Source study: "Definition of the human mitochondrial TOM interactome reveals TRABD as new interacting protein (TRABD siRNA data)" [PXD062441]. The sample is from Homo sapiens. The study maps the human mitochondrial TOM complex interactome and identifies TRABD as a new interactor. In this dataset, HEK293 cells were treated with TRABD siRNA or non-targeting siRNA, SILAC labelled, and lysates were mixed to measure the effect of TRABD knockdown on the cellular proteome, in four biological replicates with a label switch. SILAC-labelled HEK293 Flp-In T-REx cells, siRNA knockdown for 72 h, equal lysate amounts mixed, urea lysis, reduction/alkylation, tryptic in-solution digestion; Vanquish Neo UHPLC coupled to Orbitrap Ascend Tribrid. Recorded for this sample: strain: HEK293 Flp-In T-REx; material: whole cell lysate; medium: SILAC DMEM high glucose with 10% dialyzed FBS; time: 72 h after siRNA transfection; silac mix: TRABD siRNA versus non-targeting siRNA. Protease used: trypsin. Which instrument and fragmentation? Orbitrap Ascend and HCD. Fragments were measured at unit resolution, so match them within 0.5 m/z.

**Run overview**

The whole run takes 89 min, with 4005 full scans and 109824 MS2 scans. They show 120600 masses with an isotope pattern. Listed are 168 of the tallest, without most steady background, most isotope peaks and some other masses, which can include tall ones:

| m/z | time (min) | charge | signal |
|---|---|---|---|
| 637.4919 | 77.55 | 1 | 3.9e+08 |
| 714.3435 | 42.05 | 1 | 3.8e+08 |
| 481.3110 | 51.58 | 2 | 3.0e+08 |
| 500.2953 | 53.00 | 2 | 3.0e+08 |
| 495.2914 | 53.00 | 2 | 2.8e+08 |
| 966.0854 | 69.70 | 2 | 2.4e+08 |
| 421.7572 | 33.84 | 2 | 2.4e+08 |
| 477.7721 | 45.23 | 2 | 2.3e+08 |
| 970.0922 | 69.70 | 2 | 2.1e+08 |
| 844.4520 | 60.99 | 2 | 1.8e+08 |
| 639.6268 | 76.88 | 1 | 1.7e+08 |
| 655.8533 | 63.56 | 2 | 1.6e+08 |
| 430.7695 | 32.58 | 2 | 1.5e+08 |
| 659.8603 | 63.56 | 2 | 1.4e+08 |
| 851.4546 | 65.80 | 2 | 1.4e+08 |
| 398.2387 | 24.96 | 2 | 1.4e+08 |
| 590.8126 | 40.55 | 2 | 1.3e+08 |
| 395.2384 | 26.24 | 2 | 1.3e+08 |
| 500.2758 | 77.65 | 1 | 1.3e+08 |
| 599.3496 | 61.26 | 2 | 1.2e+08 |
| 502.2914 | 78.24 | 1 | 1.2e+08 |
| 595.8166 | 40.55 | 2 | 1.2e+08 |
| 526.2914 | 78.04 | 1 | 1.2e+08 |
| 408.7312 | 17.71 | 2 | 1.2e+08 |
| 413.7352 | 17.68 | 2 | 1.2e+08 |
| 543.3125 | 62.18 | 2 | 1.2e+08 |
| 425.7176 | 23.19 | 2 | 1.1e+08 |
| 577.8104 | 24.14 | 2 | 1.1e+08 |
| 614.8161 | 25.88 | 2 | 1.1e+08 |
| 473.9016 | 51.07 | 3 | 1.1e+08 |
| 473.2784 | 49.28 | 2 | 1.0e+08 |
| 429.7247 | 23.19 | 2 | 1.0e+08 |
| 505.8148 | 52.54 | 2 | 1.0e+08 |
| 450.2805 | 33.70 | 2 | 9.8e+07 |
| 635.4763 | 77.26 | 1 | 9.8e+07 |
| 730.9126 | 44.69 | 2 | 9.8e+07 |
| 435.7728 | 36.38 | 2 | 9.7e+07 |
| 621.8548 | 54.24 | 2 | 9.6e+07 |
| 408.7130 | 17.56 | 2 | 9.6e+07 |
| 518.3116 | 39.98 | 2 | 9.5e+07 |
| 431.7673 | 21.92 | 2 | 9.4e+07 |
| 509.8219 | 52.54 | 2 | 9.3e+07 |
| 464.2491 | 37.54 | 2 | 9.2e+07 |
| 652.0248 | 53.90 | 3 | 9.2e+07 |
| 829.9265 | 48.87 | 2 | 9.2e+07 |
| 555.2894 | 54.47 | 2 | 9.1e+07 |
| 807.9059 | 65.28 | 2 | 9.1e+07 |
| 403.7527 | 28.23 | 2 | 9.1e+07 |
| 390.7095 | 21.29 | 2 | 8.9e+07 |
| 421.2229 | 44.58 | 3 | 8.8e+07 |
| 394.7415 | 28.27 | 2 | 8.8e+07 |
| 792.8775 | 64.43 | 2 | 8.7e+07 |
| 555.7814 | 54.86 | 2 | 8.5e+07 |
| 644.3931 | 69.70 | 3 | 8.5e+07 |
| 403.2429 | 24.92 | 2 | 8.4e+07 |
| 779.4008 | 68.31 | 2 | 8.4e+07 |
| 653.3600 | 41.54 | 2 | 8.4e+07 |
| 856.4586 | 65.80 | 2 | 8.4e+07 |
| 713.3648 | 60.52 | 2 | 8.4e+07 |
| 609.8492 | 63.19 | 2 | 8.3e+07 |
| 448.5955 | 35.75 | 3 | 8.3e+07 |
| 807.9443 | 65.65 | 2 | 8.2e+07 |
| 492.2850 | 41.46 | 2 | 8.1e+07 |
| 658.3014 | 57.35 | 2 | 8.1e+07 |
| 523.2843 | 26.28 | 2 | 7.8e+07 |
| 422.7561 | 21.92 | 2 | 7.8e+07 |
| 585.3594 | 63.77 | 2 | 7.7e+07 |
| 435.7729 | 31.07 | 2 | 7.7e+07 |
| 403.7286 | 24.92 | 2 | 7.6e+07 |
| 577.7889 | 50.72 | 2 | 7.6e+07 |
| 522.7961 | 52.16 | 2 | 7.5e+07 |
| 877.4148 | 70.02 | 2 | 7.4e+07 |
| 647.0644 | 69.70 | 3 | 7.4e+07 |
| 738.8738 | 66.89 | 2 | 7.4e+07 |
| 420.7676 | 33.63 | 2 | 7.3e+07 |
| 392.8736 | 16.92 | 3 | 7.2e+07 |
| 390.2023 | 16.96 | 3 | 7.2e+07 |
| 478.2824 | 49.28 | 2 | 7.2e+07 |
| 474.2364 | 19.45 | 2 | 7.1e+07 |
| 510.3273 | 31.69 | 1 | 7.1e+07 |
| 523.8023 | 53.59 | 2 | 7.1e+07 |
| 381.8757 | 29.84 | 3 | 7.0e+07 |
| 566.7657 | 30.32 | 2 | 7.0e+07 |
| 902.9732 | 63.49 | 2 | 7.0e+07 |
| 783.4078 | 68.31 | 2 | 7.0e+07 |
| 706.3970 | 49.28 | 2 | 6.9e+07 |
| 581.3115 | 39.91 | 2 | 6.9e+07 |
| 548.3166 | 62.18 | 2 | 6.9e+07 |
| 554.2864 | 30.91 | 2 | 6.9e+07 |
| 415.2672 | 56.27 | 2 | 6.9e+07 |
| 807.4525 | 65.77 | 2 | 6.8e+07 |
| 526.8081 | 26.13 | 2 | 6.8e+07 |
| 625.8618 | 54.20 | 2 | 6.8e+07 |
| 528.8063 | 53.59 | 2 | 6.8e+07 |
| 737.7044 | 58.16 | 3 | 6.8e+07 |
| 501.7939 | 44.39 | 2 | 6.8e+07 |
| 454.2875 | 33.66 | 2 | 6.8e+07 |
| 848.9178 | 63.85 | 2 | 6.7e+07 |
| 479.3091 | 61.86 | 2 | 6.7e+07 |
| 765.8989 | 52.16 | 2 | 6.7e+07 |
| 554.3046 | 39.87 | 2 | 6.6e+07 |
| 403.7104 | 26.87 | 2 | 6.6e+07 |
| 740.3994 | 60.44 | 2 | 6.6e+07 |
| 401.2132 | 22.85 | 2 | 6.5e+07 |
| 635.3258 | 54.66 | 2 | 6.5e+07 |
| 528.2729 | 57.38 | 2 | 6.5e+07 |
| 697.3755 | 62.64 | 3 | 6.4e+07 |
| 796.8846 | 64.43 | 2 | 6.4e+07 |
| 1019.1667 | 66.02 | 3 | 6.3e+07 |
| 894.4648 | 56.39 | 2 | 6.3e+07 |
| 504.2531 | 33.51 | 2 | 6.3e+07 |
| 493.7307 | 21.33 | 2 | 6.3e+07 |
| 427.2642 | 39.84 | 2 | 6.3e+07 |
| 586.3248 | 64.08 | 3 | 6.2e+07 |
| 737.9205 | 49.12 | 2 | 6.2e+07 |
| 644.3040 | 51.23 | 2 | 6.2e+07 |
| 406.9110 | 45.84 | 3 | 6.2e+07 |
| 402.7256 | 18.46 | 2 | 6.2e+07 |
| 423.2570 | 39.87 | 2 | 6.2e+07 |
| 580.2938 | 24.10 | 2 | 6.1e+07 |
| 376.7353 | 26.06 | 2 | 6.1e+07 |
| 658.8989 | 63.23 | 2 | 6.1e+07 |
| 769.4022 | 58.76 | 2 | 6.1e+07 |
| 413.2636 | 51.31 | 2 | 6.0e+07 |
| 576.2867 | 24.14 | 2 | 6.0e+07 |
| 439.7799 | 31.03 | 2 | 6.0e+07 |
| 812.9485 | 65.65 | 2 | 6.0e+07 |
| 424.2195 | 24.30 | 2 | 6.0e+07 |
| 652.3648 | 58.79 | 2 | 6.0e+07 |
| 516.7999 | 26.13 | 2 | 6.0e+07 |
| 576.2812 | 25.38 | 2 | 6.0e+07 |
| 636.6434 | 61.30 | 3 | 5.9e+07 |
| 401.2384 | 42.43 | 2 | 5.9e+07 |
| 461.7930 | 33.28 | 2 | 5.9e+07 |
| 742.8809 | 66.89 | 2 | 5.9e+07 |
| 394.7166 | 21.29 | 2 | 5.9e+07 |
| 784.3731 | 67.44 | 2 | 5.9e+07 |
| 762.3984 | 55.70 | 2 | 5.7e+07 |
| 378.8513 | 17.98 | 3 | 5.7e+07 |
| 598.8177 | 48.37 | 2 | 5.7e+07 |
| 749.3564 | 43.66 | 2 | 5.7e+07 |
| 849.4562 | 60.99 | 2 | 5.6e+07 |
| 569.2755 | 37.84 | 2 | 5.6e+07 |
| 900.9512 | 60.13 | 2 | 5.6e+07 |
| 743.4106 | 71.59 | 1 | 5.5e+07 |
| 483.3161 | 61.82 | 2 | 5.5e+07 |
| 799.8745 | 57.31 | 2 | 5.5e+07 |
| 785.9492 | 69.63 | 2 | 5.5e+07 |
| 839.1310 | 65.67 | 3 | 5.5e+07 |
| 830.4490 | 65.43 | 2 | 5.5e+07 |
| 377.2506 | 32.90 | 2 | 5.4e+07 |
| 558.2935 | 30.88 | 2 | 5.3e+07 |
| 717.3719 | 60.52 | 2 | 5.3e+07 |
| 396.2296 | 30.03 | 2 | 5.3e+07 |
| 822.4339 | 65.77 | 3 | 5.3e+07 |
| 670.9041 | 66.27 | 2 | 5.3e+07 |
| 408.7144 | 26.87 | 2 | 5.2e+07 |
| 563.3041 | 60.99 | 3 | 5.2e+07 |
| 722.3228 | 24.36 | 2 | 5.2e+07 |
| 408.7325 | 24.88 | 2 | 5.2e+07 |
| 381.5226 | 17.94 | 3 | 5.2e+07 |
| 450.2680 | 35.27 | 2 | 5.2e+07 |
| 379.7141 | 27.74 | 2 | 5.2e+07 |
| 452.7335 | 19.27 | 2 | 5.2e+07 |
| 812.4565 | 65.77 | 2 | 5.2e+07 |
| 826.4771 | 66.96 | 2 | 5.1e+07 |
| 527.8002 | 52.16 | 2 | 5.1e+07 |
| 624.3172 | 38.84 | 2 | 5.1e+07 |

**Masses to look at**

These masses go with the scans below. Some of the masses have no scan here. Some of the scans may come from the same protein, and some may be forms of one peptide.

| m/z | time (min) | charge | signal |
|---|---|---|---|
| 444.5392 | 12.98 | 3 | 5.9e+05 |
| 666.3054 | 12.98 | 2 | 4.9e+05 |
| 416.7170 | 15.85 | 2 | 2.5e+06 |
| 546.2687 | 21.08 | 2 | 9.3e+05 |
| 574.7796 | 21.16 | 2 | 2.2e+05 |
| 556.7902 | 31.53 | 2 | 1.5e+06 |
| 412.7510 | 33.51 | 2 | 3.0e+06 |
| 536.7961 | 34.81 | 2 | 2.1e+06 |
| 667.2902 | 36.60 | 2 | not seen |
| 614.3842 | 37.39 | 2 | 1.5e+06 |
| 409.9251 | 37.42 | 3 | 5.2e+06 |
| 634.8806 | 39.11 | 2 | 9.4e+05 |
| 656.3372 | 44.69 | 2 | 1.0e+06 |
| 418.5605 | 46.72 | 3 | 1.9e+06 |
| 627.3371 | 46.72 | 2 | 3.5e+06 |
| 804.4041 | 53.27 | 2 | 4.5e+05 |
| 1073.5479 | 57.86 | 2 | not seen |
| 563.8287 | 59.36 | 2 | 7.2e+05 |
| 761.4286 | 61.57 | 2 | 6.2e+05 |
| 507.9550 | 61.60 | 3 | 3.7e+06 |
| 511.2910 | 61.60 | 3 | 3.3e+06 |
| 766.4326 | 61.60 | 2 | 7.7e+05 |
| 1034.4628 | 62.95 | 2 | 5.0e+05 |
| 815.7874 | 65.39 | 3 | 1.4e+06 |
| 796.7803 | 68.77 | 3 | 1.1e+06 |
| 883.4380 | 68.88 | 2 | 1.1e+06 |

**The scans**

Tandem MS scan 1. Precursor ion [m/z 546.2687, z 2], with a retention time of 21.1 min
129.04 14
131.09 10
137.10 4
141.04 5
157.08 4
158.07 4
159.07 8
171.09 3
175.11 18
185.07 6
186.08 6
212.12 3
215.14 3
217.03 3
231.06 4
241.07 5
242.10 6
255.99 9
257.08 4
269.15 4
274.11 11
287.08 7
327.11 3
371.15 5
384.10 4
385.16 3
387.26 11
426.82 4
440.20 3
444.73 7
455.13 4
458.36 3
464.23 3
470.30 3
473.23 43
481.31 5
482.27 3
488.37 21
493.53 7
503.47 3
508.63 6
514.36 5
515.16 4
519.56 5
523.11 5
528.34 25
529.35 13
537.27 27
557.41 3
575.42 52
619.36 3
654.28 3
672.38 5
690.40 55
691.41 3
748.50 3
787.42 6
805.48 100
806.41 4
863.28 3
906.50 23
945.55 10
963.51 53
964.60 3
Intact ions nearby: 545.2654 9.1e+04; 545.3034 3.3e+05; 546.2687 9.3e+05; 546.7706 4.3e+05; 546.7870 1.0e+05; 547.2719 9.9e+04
ID: GAGTDDSTLVR [confident]
Source protein: Annexin A7 (ANXA7, P20073)
Labelled peaks:
* 129.04 = b2+
* 157.08 = y1-H2O+
* 175.11 = y1+
* 186.08 = b3+
* 269.15 = b4-H2O+
* 274.11 = y2+
* 287.08 = b4+
* 384.10 = b5-H2O+
* 387.26 = y3+
* 470.30 = y4-H2O+
* 473.23 = y9-H2O++
* 488.37 = y4+
* 537.27 = precursor-H2O++
* 557.41 = y5-H2O+
* 575.42 = y5+
* 672.38 = y6-H2O+
* 690.40 = y6+
* 691.41 = y6+ 13C
* 787.42 = y7-H2O+
* 805.48 = y7+
* 806.41 = y7+ 13C
* 906.50 = y8+
* 945.55 = y9-H2O+
* 963.51 = y9+
* 964.60 = y9+ 13C

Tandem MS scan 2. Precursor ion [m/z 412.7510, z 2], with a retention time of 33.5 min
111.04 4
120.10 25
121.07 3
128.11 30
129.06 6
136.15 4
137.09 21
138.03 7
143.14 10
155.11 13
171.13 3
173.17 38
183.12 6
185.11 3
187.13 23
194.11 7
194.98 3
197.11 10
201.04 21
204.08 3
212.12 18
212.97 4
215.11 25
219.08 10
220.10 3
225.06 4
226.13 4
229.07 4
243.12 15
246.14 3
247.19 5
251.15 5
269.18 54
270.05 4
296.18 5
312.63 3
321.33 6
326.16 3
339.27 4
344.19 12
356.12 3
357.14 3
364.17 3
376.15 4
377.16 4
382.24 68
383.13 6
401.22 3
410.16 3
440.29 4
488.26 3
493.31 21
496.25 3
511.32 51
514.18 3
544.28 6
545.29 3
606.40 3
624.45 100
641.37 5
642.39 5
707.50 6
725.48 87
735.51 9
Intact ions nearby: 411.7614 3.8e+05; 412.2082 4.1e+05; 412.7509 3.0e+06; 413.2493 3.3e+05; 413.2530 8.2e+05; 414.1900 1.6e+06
ID: VTLELGGK(+8) [confident]
Source protein: Aldehyde dehydrogenase, mitochondrial (ALDH2, P05091) (or a close relative)
Labelled peaks:
* 137.09 = y1-H2O+
* 155.11 = y1+
* 173.17 = a2+
* 183.12 = b2-H2O+
* 194.11 = y2-H2O+
* 201.04 = b2+
* 212.12 = y2+
* 251.15 = y3-H2O+
* 269.18 = y3+
* 296.18 = b3-H2O+
* 382.24 = y4+
* 383.13 = y4+ 13C
* 493.31 = y5-H2O+
* 511.32 = y5+
* 606.40 = y6-H2O+
* 624.45 = y6+
* 642.39 = a7+
* 707.50 = y7-H2O+
* 725.48 = y7+

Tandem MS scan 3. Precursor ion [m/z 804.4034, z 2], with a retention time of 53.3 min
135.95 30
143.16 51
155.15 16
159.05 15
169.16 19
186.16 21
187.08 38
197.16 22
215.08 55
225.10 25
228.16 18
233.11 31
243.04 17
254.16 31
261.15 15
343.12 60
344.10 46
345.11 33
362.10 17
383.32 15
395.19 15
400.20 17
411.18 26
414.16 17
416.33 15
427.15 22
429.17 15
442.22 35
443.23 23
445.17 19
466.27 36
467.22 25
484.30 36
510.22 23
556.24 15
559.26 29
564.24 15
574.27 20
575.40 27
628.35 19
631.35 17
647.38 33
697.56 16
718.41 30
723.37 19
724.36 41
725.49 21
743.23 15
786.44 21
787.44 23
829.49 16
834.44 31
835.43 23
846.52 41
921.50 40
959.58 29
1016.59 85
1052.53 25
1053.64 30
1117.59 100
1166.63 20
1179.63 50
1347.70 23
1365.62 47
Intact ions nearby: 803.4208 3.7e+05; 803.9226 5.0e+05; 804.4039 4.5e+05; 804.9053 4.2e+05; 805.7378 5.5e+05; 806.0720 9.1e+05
ID: ELGEYGLQAYTEVK(+8) [confident]
Source protein: Aldehyde dehydrogenase, mitochondrial (ALDH2, P05091)
Labelled peaks:
* 135.95 = imm(Y)
* 155.15 = y1+
* 215.08 = a2+
* 225.10 = b2-H2O+
* 243.04 = b2+
* 254.16 = y2+
* 383.32 = y3+
* 411.18 = b4-H2O+
* 429.17 = b4+
* 466.27 = y4-H2O+
* 484.30 = y4+
* 564.24 = a5+
* 574.27 = b5-H2O+
* 631.35 = b6-H2O+
* 647.38 = y5+
* 718.41 = y6+
* 846.52 = y7+
* 959.58 = y8+
* 1016.59 = y9+
* 1179.63 = y10+
* 1347.70 = y12-H2O+
* 1365.62 = y12+

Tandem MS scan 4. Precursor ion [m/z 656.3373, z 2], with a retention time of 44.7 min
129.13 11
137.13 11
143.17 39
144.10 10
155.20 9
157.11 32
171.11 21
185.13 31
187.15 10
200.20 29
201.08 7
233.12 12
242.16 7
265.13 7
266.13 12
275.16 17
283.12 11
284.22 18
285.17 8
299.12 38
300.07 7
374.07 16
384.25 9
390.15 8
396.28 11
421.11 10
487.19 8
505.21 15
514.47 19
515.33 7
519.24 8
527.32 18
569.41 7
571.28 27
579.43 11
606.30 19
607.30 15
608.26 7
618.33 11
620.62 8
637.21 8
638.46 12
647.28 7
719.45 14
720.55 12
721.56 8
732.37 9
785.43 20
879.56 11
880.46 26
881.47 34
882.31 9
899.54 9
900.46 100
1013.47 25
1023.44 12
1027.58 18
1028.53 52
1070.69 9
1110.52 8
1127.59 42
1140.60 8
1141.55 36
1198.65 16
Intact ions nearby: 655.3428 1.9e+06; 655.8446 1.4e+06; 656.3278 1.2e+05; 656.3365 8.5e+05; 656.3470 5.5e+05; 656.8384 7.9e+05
ID: LANIDEEMLQK(+8) [confident]
Source protein: Arginine--tRNA ligase, cytoplasmic (RARS1, P54136)
Labelled peaks:
* 137.13 = y1-H2O+
* 155.20 = y1+
* 157.11 = a2+
* 185.13 = b2+
* 265.13 = y2-H2O+
* 266.13 = y2-NH3+
* 283.12 = y2+
* 299.12 = b3+
* 384.25 = a4+
* 396.28 = y3+
* 527.32 = y4+ or b5+
* 638.46 = y5-H2O+ or b6-H2O+
* 647.28 = precursor-H2O++
* 785.43 = y6+ or b7+
* 900.46 = y7+
* 1013.47 = y8+
* 1110.52 = y9-NH3+
* 1127.59 = y9+
* 1140.60 = b10-NH3+
* 1198.65 = y10+

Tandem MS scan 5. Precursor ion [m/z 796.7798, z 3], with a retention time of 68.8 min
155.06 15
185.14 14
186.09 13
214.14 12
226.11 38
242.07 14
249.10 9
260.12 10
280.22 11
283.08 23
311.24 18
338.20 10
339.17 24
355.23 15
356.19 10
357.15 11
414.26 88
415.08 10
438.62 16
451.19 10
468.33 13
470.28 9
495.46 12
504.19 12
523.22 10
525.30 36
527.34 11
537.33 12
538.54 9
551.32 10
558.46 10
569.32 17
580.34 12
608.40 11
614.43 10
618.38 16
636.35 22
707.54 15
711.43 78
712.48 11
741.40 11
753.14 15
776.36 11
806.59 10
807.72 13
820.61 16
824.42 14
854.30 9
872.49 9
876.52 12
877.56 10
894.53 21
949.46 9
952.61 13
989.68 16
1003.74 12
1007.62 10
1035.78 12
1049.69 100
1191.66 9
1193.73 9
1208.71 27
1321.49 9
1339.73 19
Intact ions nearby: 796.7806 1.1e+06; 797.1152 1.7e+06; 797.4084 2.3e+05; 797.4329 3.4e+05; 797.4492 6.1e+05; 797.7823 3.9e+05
ID: QILLGPNTGLSGGMPGALPSLPGKI [confident]
Source protein: Mitochondrial import receptor subunit TOM22 homolog (TOMM22, Q9NS69)
Labelled peaks:
* 214.14 = a2+
* 242.07 = b2+
* 260.12 = y2+
* 338.20 = b3-NH3+
* 355.23 = b3+
* 414.26 = y4+
* 415.08 = y4+ 13C
* 468.33 = b4+
* 525.30 = b5+
* 527.34 = y5+
* 614.43 = y6+
* 711.43 = y7+
* 712.48 = y7+ 13C
* 776.36 = y17++
* 824.42 = y8+
* 876.52 = b9-H2O+
* 894.53 = b9+
* 952.61 = y10+
* 1007.62 = b10+
* 1049.69 = y11+
* 1208.71 = b13+
* 1339.73 = b14+

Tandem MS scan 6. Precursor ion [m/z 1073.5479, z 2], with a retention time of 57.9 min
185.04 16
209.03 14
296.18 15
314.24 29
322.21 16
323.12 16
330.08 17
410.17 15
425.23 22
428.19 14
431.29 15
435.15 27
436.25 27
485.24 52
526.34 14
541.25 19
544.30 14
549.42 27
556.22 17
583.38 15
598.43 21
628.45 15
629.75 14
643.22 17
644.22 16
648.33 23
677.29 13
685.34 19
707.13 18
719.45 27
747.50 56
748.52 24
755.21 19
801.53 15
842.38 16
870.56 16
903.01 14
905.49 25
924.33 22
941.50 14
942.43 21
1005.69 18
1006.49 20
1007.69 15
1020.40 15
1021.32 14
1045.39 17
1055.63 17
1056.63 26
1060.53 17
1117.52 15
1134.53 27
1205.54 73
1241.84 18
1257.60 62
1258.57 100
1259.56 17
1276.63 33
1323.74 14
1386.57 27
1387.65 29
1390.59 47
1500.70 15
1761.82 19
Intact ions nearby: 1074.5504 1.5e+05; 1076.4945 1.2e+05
ID: VLTAEELNAAQTSVAYGC(cam)IK(+8) [confident]
Source protein: Arginine--tRNA ligase, cytoplasmic (RARS1, P54136)
Labelled peaks:
* 185.04 = a2+
* 296.18 = b3-H2O+
* 314.24 = b3+
* 410.17 = y3-H2O+
* 428.19 = y3+
* 485.24 = y4+
* 643.22 = b6+
* 648.33 = y5+
* 719.45 = y6+
* 842.38 = a8+
* 870.56 = b8+
* 905.49 = y8+
* 941.50 = b9+
* 1006.49 = y9+
* 1007.69 = y9+ 13C
* 1117.52 = y10-NH3+
* 1134.53 = y10+
* 1205.54 = y11+
* 1276.63 = y12+
* 1390.59 = y13+
* 1761.82 = y16+

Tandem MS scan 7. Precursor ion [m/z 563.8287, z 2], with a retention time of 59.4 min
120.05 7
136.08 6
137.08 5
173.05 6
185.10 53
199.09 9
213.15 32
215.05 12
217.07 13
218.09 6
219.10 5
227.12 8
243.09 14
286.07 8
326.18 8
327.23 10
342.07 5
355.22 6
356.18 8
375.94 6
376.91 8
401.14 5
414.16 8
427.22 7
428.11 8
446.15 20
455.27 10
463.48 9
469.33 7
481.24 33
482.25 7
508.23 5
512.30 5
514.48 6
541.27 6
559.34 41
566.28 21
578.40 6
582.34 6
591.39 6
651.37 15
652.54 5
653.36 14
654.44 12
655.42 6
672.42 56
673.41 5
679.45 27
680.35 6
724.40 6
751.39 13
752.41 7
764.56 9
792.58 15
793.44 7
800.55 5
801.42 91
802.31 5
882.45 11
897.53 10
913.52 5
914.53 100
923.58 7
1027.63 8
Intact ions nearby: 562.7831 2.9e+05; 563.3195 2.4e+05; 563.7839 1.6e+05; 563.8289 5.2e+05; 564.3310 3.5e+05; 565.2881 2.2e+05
ID: VLIEILC(cam)TR(+10) [confident]
Source protein: Annexin A7 (ANXA7, P20073)
Labelled peaks:
* 185.10 = y1+
* 213.15 = b2+
* 286.07 = y2+
* 326.18 = b3+
* 428.11 = y3-H2O+
* 446.15 = y3+
* 455.27 = b4+
* 514.48 = y8++
* 541.27 = y4-H2O+
* 559.34 = y4+
* 672.42 = y5+
* 673.41 = y5+ 13C
* 801.42 = y6+
* 802.31 = y6+ 13C
* 897.53 = y7-NH3+
* 914.53 = y7+
* 1027.63 = y8+

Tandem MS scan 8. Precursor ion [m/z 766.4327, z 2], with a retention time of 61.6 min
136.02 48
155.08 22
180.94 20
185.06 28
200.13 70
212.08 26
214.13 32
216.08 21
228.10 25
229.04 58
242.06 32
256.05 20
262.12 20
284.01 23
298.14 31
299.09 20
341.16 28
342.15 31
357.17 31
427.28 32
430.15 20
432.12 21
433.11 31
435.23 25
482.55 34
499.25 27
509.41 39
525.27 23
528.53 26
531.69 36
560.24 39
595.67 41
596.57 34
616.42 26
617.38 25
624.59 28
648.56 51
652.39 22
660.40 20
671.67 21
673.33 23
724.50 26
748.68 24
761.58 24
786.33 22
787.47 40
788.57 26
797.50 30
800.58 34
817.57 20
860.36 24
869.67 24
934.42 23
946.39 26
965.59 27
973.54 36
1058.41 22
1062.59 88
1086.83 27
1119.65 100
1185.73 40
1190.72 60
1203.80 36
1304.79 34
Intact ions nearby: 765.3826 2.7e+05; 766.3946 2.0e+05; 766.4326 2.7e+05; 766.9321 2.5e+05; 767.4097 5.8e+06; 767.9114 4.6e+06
ID: VEIAGPGFINVHLR(+10) [confident]
Source protein: Arginine--tRNA ligase, cytoplasmic (RARS1, P54136)
Labelled peaks:
* 185.06 = y1+
* 229.04 = b2+
* 298.14 = y2+
* 342.15 = b3+
* 435.23 = y3+
* 531.69 = y9++
* 560.24 = y10++
* 648.56 = y5+
* 652.39 = y12++
* 761.58 = y6+
* 965.59 = y8+
* 1062.59 = y9+
* 1119.65 = y10+
* 1190.72 = y11+

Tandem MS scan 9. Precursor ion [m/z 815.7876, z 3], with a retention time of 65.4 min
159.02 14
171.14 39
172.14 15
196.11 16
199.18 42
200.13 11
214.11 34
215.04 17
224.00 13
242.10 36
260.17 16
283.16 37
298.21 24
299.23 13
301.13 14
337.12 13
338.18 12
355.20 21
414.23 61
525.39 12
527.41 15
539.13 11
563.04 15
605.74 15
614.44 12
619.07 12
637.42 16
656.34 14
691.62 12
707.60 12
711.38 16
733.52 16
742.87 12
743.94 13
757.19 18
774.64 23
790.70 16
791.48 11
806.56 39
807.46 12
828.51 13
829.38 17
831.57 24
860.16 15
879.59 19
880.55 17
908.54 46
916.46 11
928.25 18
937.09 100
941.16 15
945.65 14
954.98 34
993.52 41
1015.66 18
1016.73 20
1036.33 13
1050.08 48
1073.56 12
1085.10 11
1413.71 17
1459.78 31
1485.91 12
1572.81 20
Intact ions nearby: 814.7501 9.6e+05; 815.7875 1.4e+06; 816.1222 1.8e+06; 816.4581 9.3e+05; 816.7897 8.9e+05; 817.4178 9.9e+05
ID: no confident match

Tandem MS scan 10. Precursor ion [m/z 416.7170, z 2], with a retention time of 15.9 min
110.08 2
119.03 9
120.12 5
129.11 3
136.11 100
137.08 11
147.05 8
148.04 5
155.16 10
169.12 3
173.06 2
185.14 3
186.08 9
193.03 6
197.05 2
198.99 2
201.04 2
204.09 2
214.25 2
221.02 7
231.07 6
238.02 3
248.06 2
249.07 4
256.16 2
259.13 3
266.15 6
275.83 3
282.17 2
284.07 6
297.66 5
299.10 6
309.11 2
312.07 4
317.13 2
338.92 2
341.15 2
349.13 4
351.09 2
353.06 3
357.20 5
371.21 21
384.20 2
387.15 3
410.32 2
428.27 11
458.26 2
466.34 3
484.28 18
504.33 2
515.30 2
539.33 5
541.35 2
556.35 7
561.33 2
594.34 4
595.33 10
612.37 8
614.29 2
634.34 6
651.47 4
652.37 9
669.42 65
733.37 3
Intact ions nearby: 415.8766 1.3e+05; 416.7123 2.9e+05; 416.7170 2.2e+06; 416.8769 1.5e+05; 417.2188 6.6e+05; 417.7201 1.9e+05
ID: YGQLSEK(+8) [confident]
Source protein: Programmed cell death protein 5 (PDCD5, O14737)
Labelled peaks:
* 155.16 = y1+
* 193.03 = a2+
* 221.02 = b2+
* 266.15 = y2-H2O+
* 349.13 = b3+
* 371.21 = y3+
* 466.34 = y4-H2O+
* 484.28 = y4+
* 594.34 = y5-H2O+
* 595.33 = y5-NH3+
* 612.37 = y5+
* 651.47 = y6-H2O+
* 652.37 = y6-NH3+
* 669.42 = y6+

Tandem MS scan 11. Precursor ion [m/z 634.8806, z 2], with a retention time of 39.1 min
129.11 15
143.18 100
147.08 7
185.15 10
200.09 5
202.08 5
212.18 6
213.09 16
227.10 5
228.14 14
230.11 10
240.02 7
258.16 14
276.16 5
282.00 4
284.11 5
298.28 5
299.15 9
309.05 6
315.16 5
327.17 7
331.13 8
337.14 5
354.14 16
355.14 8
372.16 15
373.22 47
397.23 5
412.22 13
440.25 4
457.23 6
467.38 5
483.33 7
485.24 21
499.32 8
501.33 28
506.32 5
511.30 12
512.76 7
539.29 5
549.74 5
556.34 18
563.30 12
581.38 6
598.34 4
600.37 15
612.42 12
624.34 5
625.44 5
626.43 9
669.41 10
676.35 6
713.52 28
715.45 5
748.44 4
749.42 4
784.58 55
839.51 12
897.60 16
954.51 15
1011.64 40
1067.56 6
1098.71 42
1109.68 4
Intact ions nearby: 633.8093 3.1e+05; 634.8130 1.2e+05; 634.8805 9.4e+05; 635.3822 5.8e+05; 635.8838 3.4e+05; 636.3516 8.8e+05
ID: (cam)-LSNLALVKPEK [likely]
Source protein: Programmed cell death protein 5 (PDCD5, O14737), if the peptide is right
Labelled peaks:
* 129.11 = y1-H2O+
* 143.18 = a1+
* 147.08 = y1+
* 230.11 = a2+
* 258.16 = b2+
* 276.16 = y2+
* 354.14 = b3-H2O+
* 372.16 = b3+
* 373.22 = y3+
* 457.23 = a4+
* 467.38 = b4-H2O+
* 483.33 = y4-H2O+
* 485.24 = b4+
* 501.33 = y4+
* 506.32 = y9++
* 539.29 = b5-NH3+
* 556.34 = b5+
* 600.37 = y5+
* 669.41 = b6+
* 713.52 = y6+
* 784.58 = y7+
* 897.60 = y8+
* 1011.64 = y9+
* 1098.71 = y10+

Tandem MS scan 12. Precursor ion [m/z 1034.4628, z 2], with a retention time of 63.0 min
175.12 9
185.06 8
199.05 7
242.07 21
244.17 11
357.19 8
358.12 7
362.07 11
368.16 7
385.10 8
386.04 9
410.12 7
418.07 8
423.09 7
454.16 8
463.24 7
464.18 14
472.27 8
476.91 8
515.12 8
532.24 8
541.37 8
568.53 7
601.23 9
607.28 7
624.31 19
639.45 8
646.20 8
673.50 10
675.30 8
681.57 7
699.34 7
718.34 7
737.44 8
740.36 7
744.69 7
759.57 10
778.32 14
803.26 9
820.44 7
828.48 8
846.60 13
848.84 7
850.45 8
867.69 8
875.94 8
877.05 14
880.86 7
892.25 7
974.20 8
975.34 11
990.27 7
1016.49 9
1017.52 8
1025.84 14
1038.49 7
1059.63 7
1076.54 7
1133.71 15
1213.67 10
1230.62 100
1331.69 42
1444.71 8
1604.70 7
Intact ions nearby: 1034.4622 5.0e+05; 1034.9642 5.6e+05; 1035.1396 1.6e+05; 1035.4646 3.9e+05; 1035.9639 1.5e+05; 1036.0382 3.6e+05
ID: FDSNC(cam)ITPGTEFMDNLAK(+8) [confident]
Source protein: 5'-3' exoribonuclease 2 (XRN2, Q9H0D6)
Labelled peaks:
* 464.18 = b4+
* 568.53 = y5+
* 607.28 = b5-NH3+
* 624.31 = b5+
* 699.34 = y6+
* 737.44 = b6+
* 803.26 = y14++
* 820.44 = b7-H2O+
* 828.48 = y7-H2O+
* 846.60 = y7+
* 975.34 = y8+ or b9-NH3+
* 1025.84 = precursor-H2O++
* 1059.63 = y9-NH3+
* 1133.71 = y10+
* 1213.67 = y11-NH3+
* 1230.62 = y11+
* 1331.69 = y12+
* 1444.71 = y13+
* 1604.70 = y14+

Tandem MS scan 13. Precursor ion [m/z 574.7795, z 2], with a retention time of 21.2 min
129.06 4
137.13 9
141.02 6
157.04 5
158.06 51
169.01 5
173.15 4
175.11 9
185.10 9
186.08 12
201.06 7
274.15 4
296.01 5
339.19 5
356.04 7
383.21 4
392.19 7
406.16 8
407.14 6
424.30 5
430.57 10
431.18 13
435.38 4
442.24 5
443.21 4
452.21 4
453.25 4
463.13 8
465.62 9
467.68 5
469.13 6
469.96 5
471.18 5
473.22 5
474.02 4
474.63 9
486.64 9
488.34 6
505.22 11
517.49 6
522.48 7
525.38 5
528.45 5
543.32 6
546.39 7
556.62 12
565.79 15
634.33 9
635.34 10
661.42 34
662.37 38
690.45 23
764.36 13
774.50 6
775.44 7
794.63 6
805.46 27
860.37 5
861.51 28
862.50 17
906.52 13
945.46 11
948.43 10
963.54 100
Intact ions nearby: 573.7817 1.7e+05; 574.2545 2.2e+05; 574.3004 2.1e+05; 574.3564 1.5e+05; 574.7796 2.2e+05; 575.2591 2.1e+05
Against scan 1, this peptide measures about 57.02 Da heavier. The peaks in common include that scan's y1+, y2+, y4+, y6+, y7+, y8+ and y9+. Moved by the same mass: scan 1's b2+ to 186.08.
ID: (cam)-GAGTDDSTLVR [likely]
Source protein: Annexin A7 (ANXA7, P20073), if the peptide is right
Labelled peaks:
* 158.06 = a2+
* 175.11 = y1+
* 186.08 = b2+
* 274.15 = y2+
* 488.34 = y4+
* 565.79 = precursor-H2O++
* 661.42 = b7+
* 690.45 = y6+
* 805.46 = y7+
* 906.52 = y8+
* 945.46 = y9-H2O+
* 963.54 = y9+

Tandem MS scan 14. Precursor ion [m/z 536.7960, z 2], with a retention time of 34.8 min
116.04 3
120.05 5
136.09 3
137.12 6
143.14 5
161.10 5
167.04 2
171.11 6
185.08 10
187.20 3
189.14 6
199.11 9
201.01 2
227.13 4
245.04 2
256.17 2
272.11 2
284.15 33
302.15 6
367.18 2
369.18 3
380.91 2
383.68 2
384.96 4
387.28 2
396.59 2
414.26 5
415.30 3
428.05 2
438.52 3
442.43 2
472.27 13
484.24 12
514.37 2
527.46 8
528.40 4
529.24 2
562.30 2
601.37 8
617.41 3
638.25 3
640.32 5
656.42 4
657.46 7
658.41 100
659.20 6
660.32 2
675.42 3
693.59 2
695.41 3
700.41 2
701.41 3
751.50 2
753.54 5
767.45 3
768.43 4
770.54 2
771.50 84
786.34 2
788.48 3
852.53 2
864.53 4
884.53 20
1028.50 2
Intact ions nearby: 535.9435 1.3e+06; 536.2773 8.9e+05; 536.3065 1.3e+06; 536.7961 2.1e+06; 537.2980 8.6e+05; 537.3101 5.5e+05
ID: STIIGESISR(+10) [confident]
Source protein: Arginine--tRNA ligase, cytoplasmic (RARS1, P54136)
Labelled peaks:
* 161.10 = a2+
* 171.11 = b2-H2O+
* 185.08 = y1+
* 189.14 = b2+
* 272.11 = y2+
* 284.15 = b3-H2O+
* 302.15 = b3+
* 387.28 = a4+
* 415.30 = b4+
* 472.27 = y4+ or b5+
* 484.24 = y9-H2O++
* 601.37 = y5+ or b6+
* 640.32 = y6-H2O+
* 658.41 = y6+
* 771.50 = y7+
* 884.53 = y8+

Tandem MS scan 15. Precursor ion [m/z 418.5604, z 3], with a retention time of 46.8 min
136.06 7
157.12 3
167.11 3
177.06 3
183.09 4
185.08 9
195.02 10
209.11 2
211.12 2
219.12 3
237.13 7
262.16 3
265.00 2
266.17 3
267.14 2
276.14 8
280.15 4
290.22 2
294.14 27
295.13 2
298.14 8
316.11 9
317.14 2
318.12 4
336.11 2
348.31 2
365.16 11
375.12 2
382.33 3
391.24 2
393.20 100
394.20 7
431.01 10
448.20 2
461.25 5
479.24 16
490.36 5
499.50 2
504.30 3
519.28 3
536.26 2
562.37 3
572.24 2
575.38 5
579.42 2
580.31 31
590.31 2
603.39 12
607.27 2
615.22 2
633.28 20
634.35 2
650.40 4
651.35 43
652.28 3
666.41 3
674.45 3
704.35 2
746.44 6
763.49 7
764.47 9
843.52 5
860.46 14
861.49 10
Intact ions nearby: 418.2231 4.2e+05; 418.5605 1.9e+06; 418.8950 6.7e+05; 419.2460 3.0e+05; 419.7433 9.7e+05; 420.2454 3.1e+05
ID: HGVVPLATYMR(+10) [confident]
Source protein: Large ribosomal subunit protein eL21 (RPL21, P46778)
Labelled peaks:
* 136.06 = imm(Y)
* 177.06 = b2-H2O+
* 185.08 = y1+
* 195.02 = b2+
* 266.17 = a3+
* 276.14 = b3-H2O+
* 294.14 = b3+
* 298.14 = y2-H2O+
* 316.11 = y2+
* 365.16 = a4+
* 393.20 = b4+
* 394.20 = b4+ 13C
* 431.01 = y7++
* 479.24 = y3+
* 490.36 = b5+
* 562.37 = y4-H2O+
* 580.31 = y4+
* 603.39 = b6+
* 633.28 = y5-H2O+
* 634.35 = y5-H2O+ 13C
* 651.35 = y5+
* 652.28 = y5+ 13C
* 674.45 = b7+
* 746.44 = y6-H2O+
* 764.47 = y6+

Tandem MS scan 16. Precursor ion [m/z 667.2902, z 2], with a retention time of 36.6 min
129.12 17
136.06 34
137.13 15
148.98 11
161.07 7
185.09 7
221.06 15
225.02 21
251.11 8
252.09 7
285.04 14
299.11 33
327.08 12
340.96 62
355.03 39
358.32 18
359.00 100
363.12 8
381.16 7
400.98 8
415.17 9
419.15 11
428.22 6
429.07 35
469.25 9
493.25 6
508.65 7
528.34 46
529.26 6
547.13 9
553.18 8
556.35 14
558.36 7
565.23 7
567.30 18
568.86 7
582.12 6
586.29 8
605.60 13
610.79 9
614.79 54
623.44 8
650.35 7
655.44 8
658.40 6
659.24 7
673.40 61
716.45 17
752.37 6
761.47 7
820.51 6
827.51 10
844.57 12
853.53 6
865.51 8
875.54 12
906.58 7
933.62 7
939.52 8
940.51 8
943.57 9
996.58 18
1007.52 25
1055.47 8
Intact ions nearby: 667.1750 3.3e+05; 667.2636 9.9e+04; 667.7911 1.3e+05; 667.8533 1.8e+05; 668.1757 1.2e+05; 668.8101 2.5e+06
ID: YYYQGC(cam)ASWK(+8) [confident]
Source protein: 5'-3' exoribonuclease 2 (XRN2, Q9H0D6)
Labelled peaks:
* 299.11 = a2+
* 327.08 = b2+
* 340.96 = y2+
* 359.00 = y6++
* 428.22 = y3+
* 659.24 = y5+
* 716.45 = y6+
* 827.51 = y7-NH3+
* 844.57 = y7+
* 906.58 = b7+
* 1007.52 = y8+

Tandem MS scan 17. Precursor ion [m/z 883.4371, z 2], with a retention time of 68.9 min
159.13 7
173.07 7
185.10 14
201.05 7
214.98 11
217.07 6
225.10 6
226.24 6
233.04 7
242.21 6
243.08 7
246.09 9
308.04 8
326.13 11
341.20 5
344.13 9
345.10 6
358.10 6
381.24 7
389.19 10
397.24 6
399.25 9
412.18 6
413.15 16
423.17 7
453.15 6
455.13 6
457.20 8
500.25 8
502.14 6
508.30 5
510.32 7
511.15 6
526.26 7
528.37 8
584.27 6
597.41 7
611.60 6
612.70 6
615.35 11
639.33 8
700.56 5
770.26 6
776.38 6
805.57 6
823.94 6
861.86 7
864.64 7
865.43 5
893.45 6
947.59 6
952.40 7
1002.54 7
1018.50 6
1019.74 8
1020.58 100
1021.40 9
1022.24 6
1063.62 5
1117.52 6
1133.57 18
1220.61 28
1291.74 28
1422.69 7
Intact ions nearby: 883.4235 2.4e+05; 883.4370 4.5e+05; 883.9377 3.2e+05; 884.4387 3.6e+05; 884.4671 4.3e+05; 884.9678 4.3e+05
ID: ELTMASLPFTFDVER(+10) [confident]
Source protein: 5'-3' exoribonuclease 2 (XRN2, Q9H0D6)
Labelled peaks:
* 185.10 = y1+
* 214.98 = a2+
* 225.10 = b2-H2O+
* 243.08 = b2+
* 326.13 = b3-H2O+
* 344.13 = b3+
* 413.15 = y3+
* 457.20 = b4-H2O+
* 510.32 = y4-H2O+
* 615.35 = b6-H2O+
* 776.38 = y6+
* 1002.54 = y8-H2O+
* 1020.58 = y8+
* 1021.40 = y8+ 13C
* 1063.62 = a10+
* 1133.57 = y9+
* 1220.61 = y10+
* 1291.74 = y11+
* 1422.69 = y12+

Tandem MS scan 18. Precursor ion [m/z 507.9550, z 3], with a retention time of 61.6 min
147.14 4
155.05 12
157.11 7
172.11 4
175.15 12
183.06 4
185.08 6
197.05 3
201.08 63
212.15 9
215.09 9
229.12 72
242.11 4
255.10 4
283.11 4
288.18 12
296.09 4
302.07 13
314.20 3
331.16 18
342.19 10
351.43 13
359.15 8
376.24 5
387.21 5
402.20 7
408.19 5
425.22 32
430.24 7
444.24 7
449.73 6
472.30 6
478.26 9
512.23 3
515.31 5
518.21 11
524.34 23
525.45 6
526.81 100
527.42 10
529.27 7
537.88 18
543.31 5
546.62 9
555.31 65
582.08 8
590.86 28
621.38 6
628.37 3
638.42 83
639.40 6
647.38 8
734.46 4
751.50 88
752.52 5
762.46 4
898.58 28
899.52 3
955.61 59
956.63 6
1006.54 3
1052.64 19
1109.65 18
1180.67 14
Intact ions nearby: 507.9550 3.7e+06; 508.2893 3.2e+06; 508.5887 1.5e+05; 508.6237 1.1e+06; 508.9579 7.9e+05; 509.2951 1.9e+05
Relative to scan 8, the neutral mass is about 10.01 Da lighter. Shared peaks include that scan's b2+ and b3+. Shifted by that mass: that scan's y1+ to 175.15, y2+ to 288.18, y3+ to 425.22, y5+ to 638.42, y6+ to 751.50.
ID: VEIAGPGFINVHLR [confident]
Source protein: Arginine--tRNA ligase, cytoplasmic (RARS1, P54136)
Labelled peaks:
* 157.11 = y1-H2O+
* 175.15 = y1+
* 201.08 = a2+
* 212.15 = b2-NH3+
* 229.12 = b2+
* 288.18 = y2+
* 314.20 = a3+
* 342.19 = b3+
* 376.24 = y6++
* 408.19 = y3-NH3+
* 425.22 = y3+
* 449.73 = y7++
* 478.26 = y8++
* 524.34 = y4+
* 525.45 = y4+ 13C
* 526.81 = y9++
* 555.31 = y10++
* 590.86 = y11++
* 621.38 = y5-NH3+
* 638.42 = y5+
* 639.40 = y5+ 13C
* 647.38 = y12++
* 734.46 = y6-NH3+
* 751.50 = y6+
* 752.52 = y6+ 13C
* 898.58 = y7+
* 899.52 = y7+ 13C
* 955.61 = y8+
* 956.63 = y8+ 13C
* 1052.64 = y9+
* 1109.65 = y10+
* 1180.67 = y11+

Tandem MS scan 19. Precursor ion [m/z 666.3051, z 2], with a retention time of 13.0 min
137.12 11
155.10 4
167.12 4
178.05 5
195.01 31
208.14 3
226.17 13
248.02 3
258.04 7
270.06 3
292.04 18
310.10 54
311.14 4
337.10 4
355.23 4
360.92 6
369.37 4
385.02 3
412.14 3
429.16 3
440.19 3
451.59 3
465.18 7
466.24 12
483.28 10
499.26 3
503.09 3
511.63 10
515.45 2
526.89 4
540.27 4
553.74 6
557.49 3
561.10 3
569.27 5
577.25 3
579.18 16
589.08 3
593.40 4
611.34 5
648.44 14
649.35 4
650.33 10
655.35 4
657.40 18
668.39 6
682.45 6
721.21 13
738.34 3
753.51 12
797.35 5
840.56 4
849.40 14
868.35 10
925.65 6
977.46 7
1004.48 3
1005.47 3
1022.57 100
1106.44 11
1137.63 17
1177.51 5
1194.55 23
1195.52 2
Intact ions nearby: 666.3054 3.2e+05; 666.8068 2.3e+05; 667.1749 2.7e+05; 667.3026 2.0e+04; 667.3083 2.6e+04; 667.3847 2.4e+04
ID: HGDPGDAAQQEAK(+8) [confident]
Source protein: Programmed cell death protein 5 (PDCD5, O14737)
Labelled peaks:
* 137.12 = y1-H2O+
* 155.10 = y1+
* 167.12 = a2+
* 195.01 = b2+
* 208.14 = y2-H2O+
* 226.17 = y2+
* 292.04 = b3-H2O+
* 310.10 = b3+
* 337.10 = y3-H2O+
* 355.23 = y3+
* 465.18 = y4-H2O+
* 466.24 = y4-NH3+
* 483.28 = y4+
* 511.63 = y10++
* 569.27 = y11++
* 579.18 = b6+
* 593.40 = y5-H2O+
* 611.34 = y5+
* 650.33 = b7+
* 657.40 = precursor-H2O++
* 682.45 = y6+
* 721.21 = b8+
* 753.51 = y7+
* 849.40 = b9+
* 868.35 = y8+
* 925.65 = y9+
* 977.46 = b10+
* 1004.48 = y10-H2O+
* 1005.47 = y10-NH3+
* 1022.57 = y10+
* 1106.44 = b11+
* 1137.63 = y11+
* 1194.55 = y12+
* 1195.52 = y12+ 13C

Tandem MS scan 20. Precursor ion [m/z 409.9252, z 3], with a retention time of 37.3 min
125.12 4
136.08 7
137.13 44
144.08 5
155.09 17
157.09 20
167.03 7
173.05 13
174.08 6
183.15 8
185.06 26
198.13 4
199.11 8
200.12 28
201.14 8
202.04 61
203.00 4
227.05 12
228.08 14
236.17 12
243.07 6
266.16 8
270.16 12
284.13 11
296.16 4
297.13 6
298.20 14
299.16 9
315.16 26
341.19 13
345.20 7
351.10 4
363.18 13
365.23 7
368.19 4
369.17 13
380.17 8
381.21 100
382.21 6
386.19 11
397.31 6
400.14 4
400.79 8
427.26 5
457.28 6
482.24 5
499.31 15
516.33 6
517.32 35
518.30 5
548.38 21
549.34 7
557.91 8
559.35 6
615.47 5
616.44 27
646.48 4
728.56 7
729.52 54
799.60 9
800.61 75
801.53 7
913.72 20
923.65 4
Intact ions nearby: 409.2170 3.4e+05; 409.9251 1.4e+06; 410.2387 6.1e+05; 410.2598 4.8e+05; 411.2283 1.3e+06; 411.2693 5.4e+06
ID: LSNLALVK(+8)PEK(+8) [confident]
Source protein: Programmed cell death protein 5 (PDCD5, O14737)
Labelled peaks:
* 137.13 = y1-H2O+
* 155.09 = y1+
* 173.05 = a2+
* 183.15 = b2-H2O+
* 266.16 = y2-H2O+
* 284.13 = y2+
* 297.13 = b3-H2O+
* 315.16 = b3+
* 363.18 = y3-H2O+
* 365.23 = y6++
* 381.21 = y3+
* 382.21 = y3+ 13C
* 400.79 = y7++
* 457.28 = y8++
* 482.24 = b5-NH3+
* 499.31 = b5+
* 517.32 = y4+
* 518.30 = y4+ 13C
* 557.91 = y10++
* 616.44 = y5+
* 729.52 = y6+
* 800.61 = y7+
* 801.53 = y7+ 13C
* 913.72 = y8+

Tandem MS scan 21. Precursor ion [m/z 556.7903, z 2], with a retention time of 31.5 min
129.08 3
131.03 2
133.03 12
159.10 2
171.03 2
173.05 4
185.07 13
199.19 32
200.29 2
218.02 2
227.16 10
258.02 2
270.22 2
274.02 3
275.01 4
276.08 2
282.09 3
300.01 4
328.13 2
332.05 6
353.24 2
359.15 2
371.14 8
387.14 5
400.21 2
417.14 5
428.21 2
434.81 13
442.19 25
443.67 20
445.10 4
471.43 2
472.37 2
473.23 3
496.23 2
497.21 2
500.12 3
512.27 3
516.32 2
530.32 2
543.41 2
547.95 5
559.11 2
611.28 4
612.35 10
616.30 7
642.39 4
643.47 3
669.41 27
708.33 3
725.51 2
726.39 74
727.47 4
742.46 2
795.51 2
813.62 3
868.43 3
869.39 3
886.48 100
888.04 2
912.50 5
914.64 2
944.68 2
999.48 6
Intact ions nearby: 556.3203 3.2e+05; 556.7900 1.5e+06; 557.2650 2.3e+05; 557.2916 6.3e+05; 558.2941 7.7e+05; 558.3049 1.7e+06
ID: LLC(cam)GGGIAADR(+10) [confident]
Source protein: Aldehyde dehydrogenase, mitochondrial (ALDH2, P05091)
Labelled peaks:
* 185.07 = y1+
* 199.19 = a2+
* 227.16 = b2+
* 282.09 = y2-H2O+
* 300.01 = y2+
* 353.24 = y3-H2O+
* 359.15 = a3+
* 371.14 = y3+
* 387.14 = b3+
* 434.81 = y9-H2O++
* 442.19 = y4+
* 443.67 = y9++
* 473.23 = a5+
* 612.35 = y6+
* 669.41 = y7+
* 708.33 = y8-H2O+
* 726.39 = y8+
* 727.47 = y8+ 13C
* 742.46 = b8+
* 868.43 = y9-H2O+
* 869.39 = y9-NH3+
* 886.48 = y9+
* 999.48 = y10+

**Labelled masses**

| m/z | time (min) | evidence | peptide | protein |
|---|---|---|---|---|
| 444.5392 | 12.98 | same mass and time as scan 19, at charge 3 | HGDPGDAAQQEAK(+8) | PDCD5 |
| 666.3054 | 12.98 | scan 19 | HGDPGDAAQQEAK(+8) | PDCD5 |
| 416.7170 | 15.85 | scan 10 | YGQLSEK(+8) | PDCD5 |
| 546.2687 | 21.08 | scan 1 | GAGTDDSTLVR | ANXA7 |
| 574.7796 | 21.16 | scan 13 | (cam)-GAGTDDSTLVR (uncertain) | ANXA7, if the peptide is right |
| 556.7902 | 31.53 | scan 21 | LLC(cam)GGGIAADR(+10) | ALDH2 |
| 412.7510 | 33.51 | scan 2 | VTLELGGK(+8) | ALDH2 (or a close relative) |
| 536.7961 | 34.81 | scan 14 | STIIGESISR(+10) | RARS1 |
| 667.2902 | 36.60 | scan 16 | YYYQGC(cam)ASWK(+8) | XRN2 |
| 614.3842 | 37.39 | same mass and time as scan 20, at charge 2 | LSNLALVK(+8)PEK(+8) | PDCD5 |
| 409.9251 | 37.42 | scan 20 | LSNLALVK(+8)PEK(+8) | PDCD5 |
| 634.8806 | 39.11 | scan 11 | (cam)-LSNLALVKPEK (uncertain) | PDCD5, if the peptide is right |
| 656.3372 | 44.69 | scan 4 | LANIDEEMLQK(+8) | RARS1 |
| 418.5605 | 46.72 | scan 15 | HGVVPLATYMR(+10) | RPL21 |
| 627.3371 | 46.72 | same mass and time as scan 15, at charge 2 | HGVVPLATYMR(+10) | RPL21 |
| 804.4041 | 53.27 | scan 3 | ELGEYGLQAYTEVK(+8) | ALDH2 |
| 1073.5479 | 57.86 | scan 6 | VLTAEELNAAQTSVAYGC(cam)IK(+8) | RARS1 |
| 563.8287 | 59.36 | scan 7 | VLIEILC(cam)TR(+10) | ANXA7 |
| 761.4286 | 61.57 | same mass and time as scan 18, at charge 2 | VEIAGPGFINVHLR | RARS1 |
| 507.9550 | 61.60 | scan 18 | VEIAGPGFINVHLR | RARS1 |
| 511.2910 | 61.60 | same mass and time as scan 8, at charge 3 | VEIAGPGFINVHLR(+10) | RARS1 |
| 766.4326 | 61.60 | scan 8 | VEIAGPGFINVHLR(+10) | RARS1 |
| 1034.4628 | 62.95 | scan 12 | FDSNC(cam)ITPGTEFMDNLAK(+8) | XRN2 |
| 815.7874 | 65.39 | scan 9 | no label | - |
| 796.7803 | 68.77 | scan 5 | QILLGPNTGLSGGMPGALPSLPGKI | TOMM22 |
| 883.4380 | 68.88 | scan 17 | ELTMASLPFTFDVER(+10) | XRN2 |

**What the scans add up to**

- Scans 1 and 7: 2 peptides of Annexin A7 (ANXA7, P20073). These scans cover residues 279-287 and 431-441 of its 488 residues. Scan 13 may belong here too.
- Scans 2, 3 and 21: 3 peptides of Aldehyde dehydrogenase, mitochondrial (ALDH2, P05091). These scans cover residues 282-289, 384-394 and 493-506 of its 517 residues. 1 of the peptides could also come from a close relative.
- Scans 4, 6, 8, 14 and 18: 4 peptides of Arginine--tRNA ligase, cytoplasmic (RARS1, P54136). These scans cover residues 154-167, 214-223, 485-504 and 547-557 of its 660 residues.
- Scans 10, 19 and 20: 3 peptides of Programmed cell death protein 5 (PDCD5, O14737). These scans cover residues 21-33, 56-66 and 80-86 of its 125 residues. Scan 11 may belong here too.
- Scans 12, 16 and 17: 3 peptides of 5'-3' exoribonuclease 2 (XRN2, Q9H0D6). These scans cover residues 155-172, 316-330 and 552-561 of its 950 residues.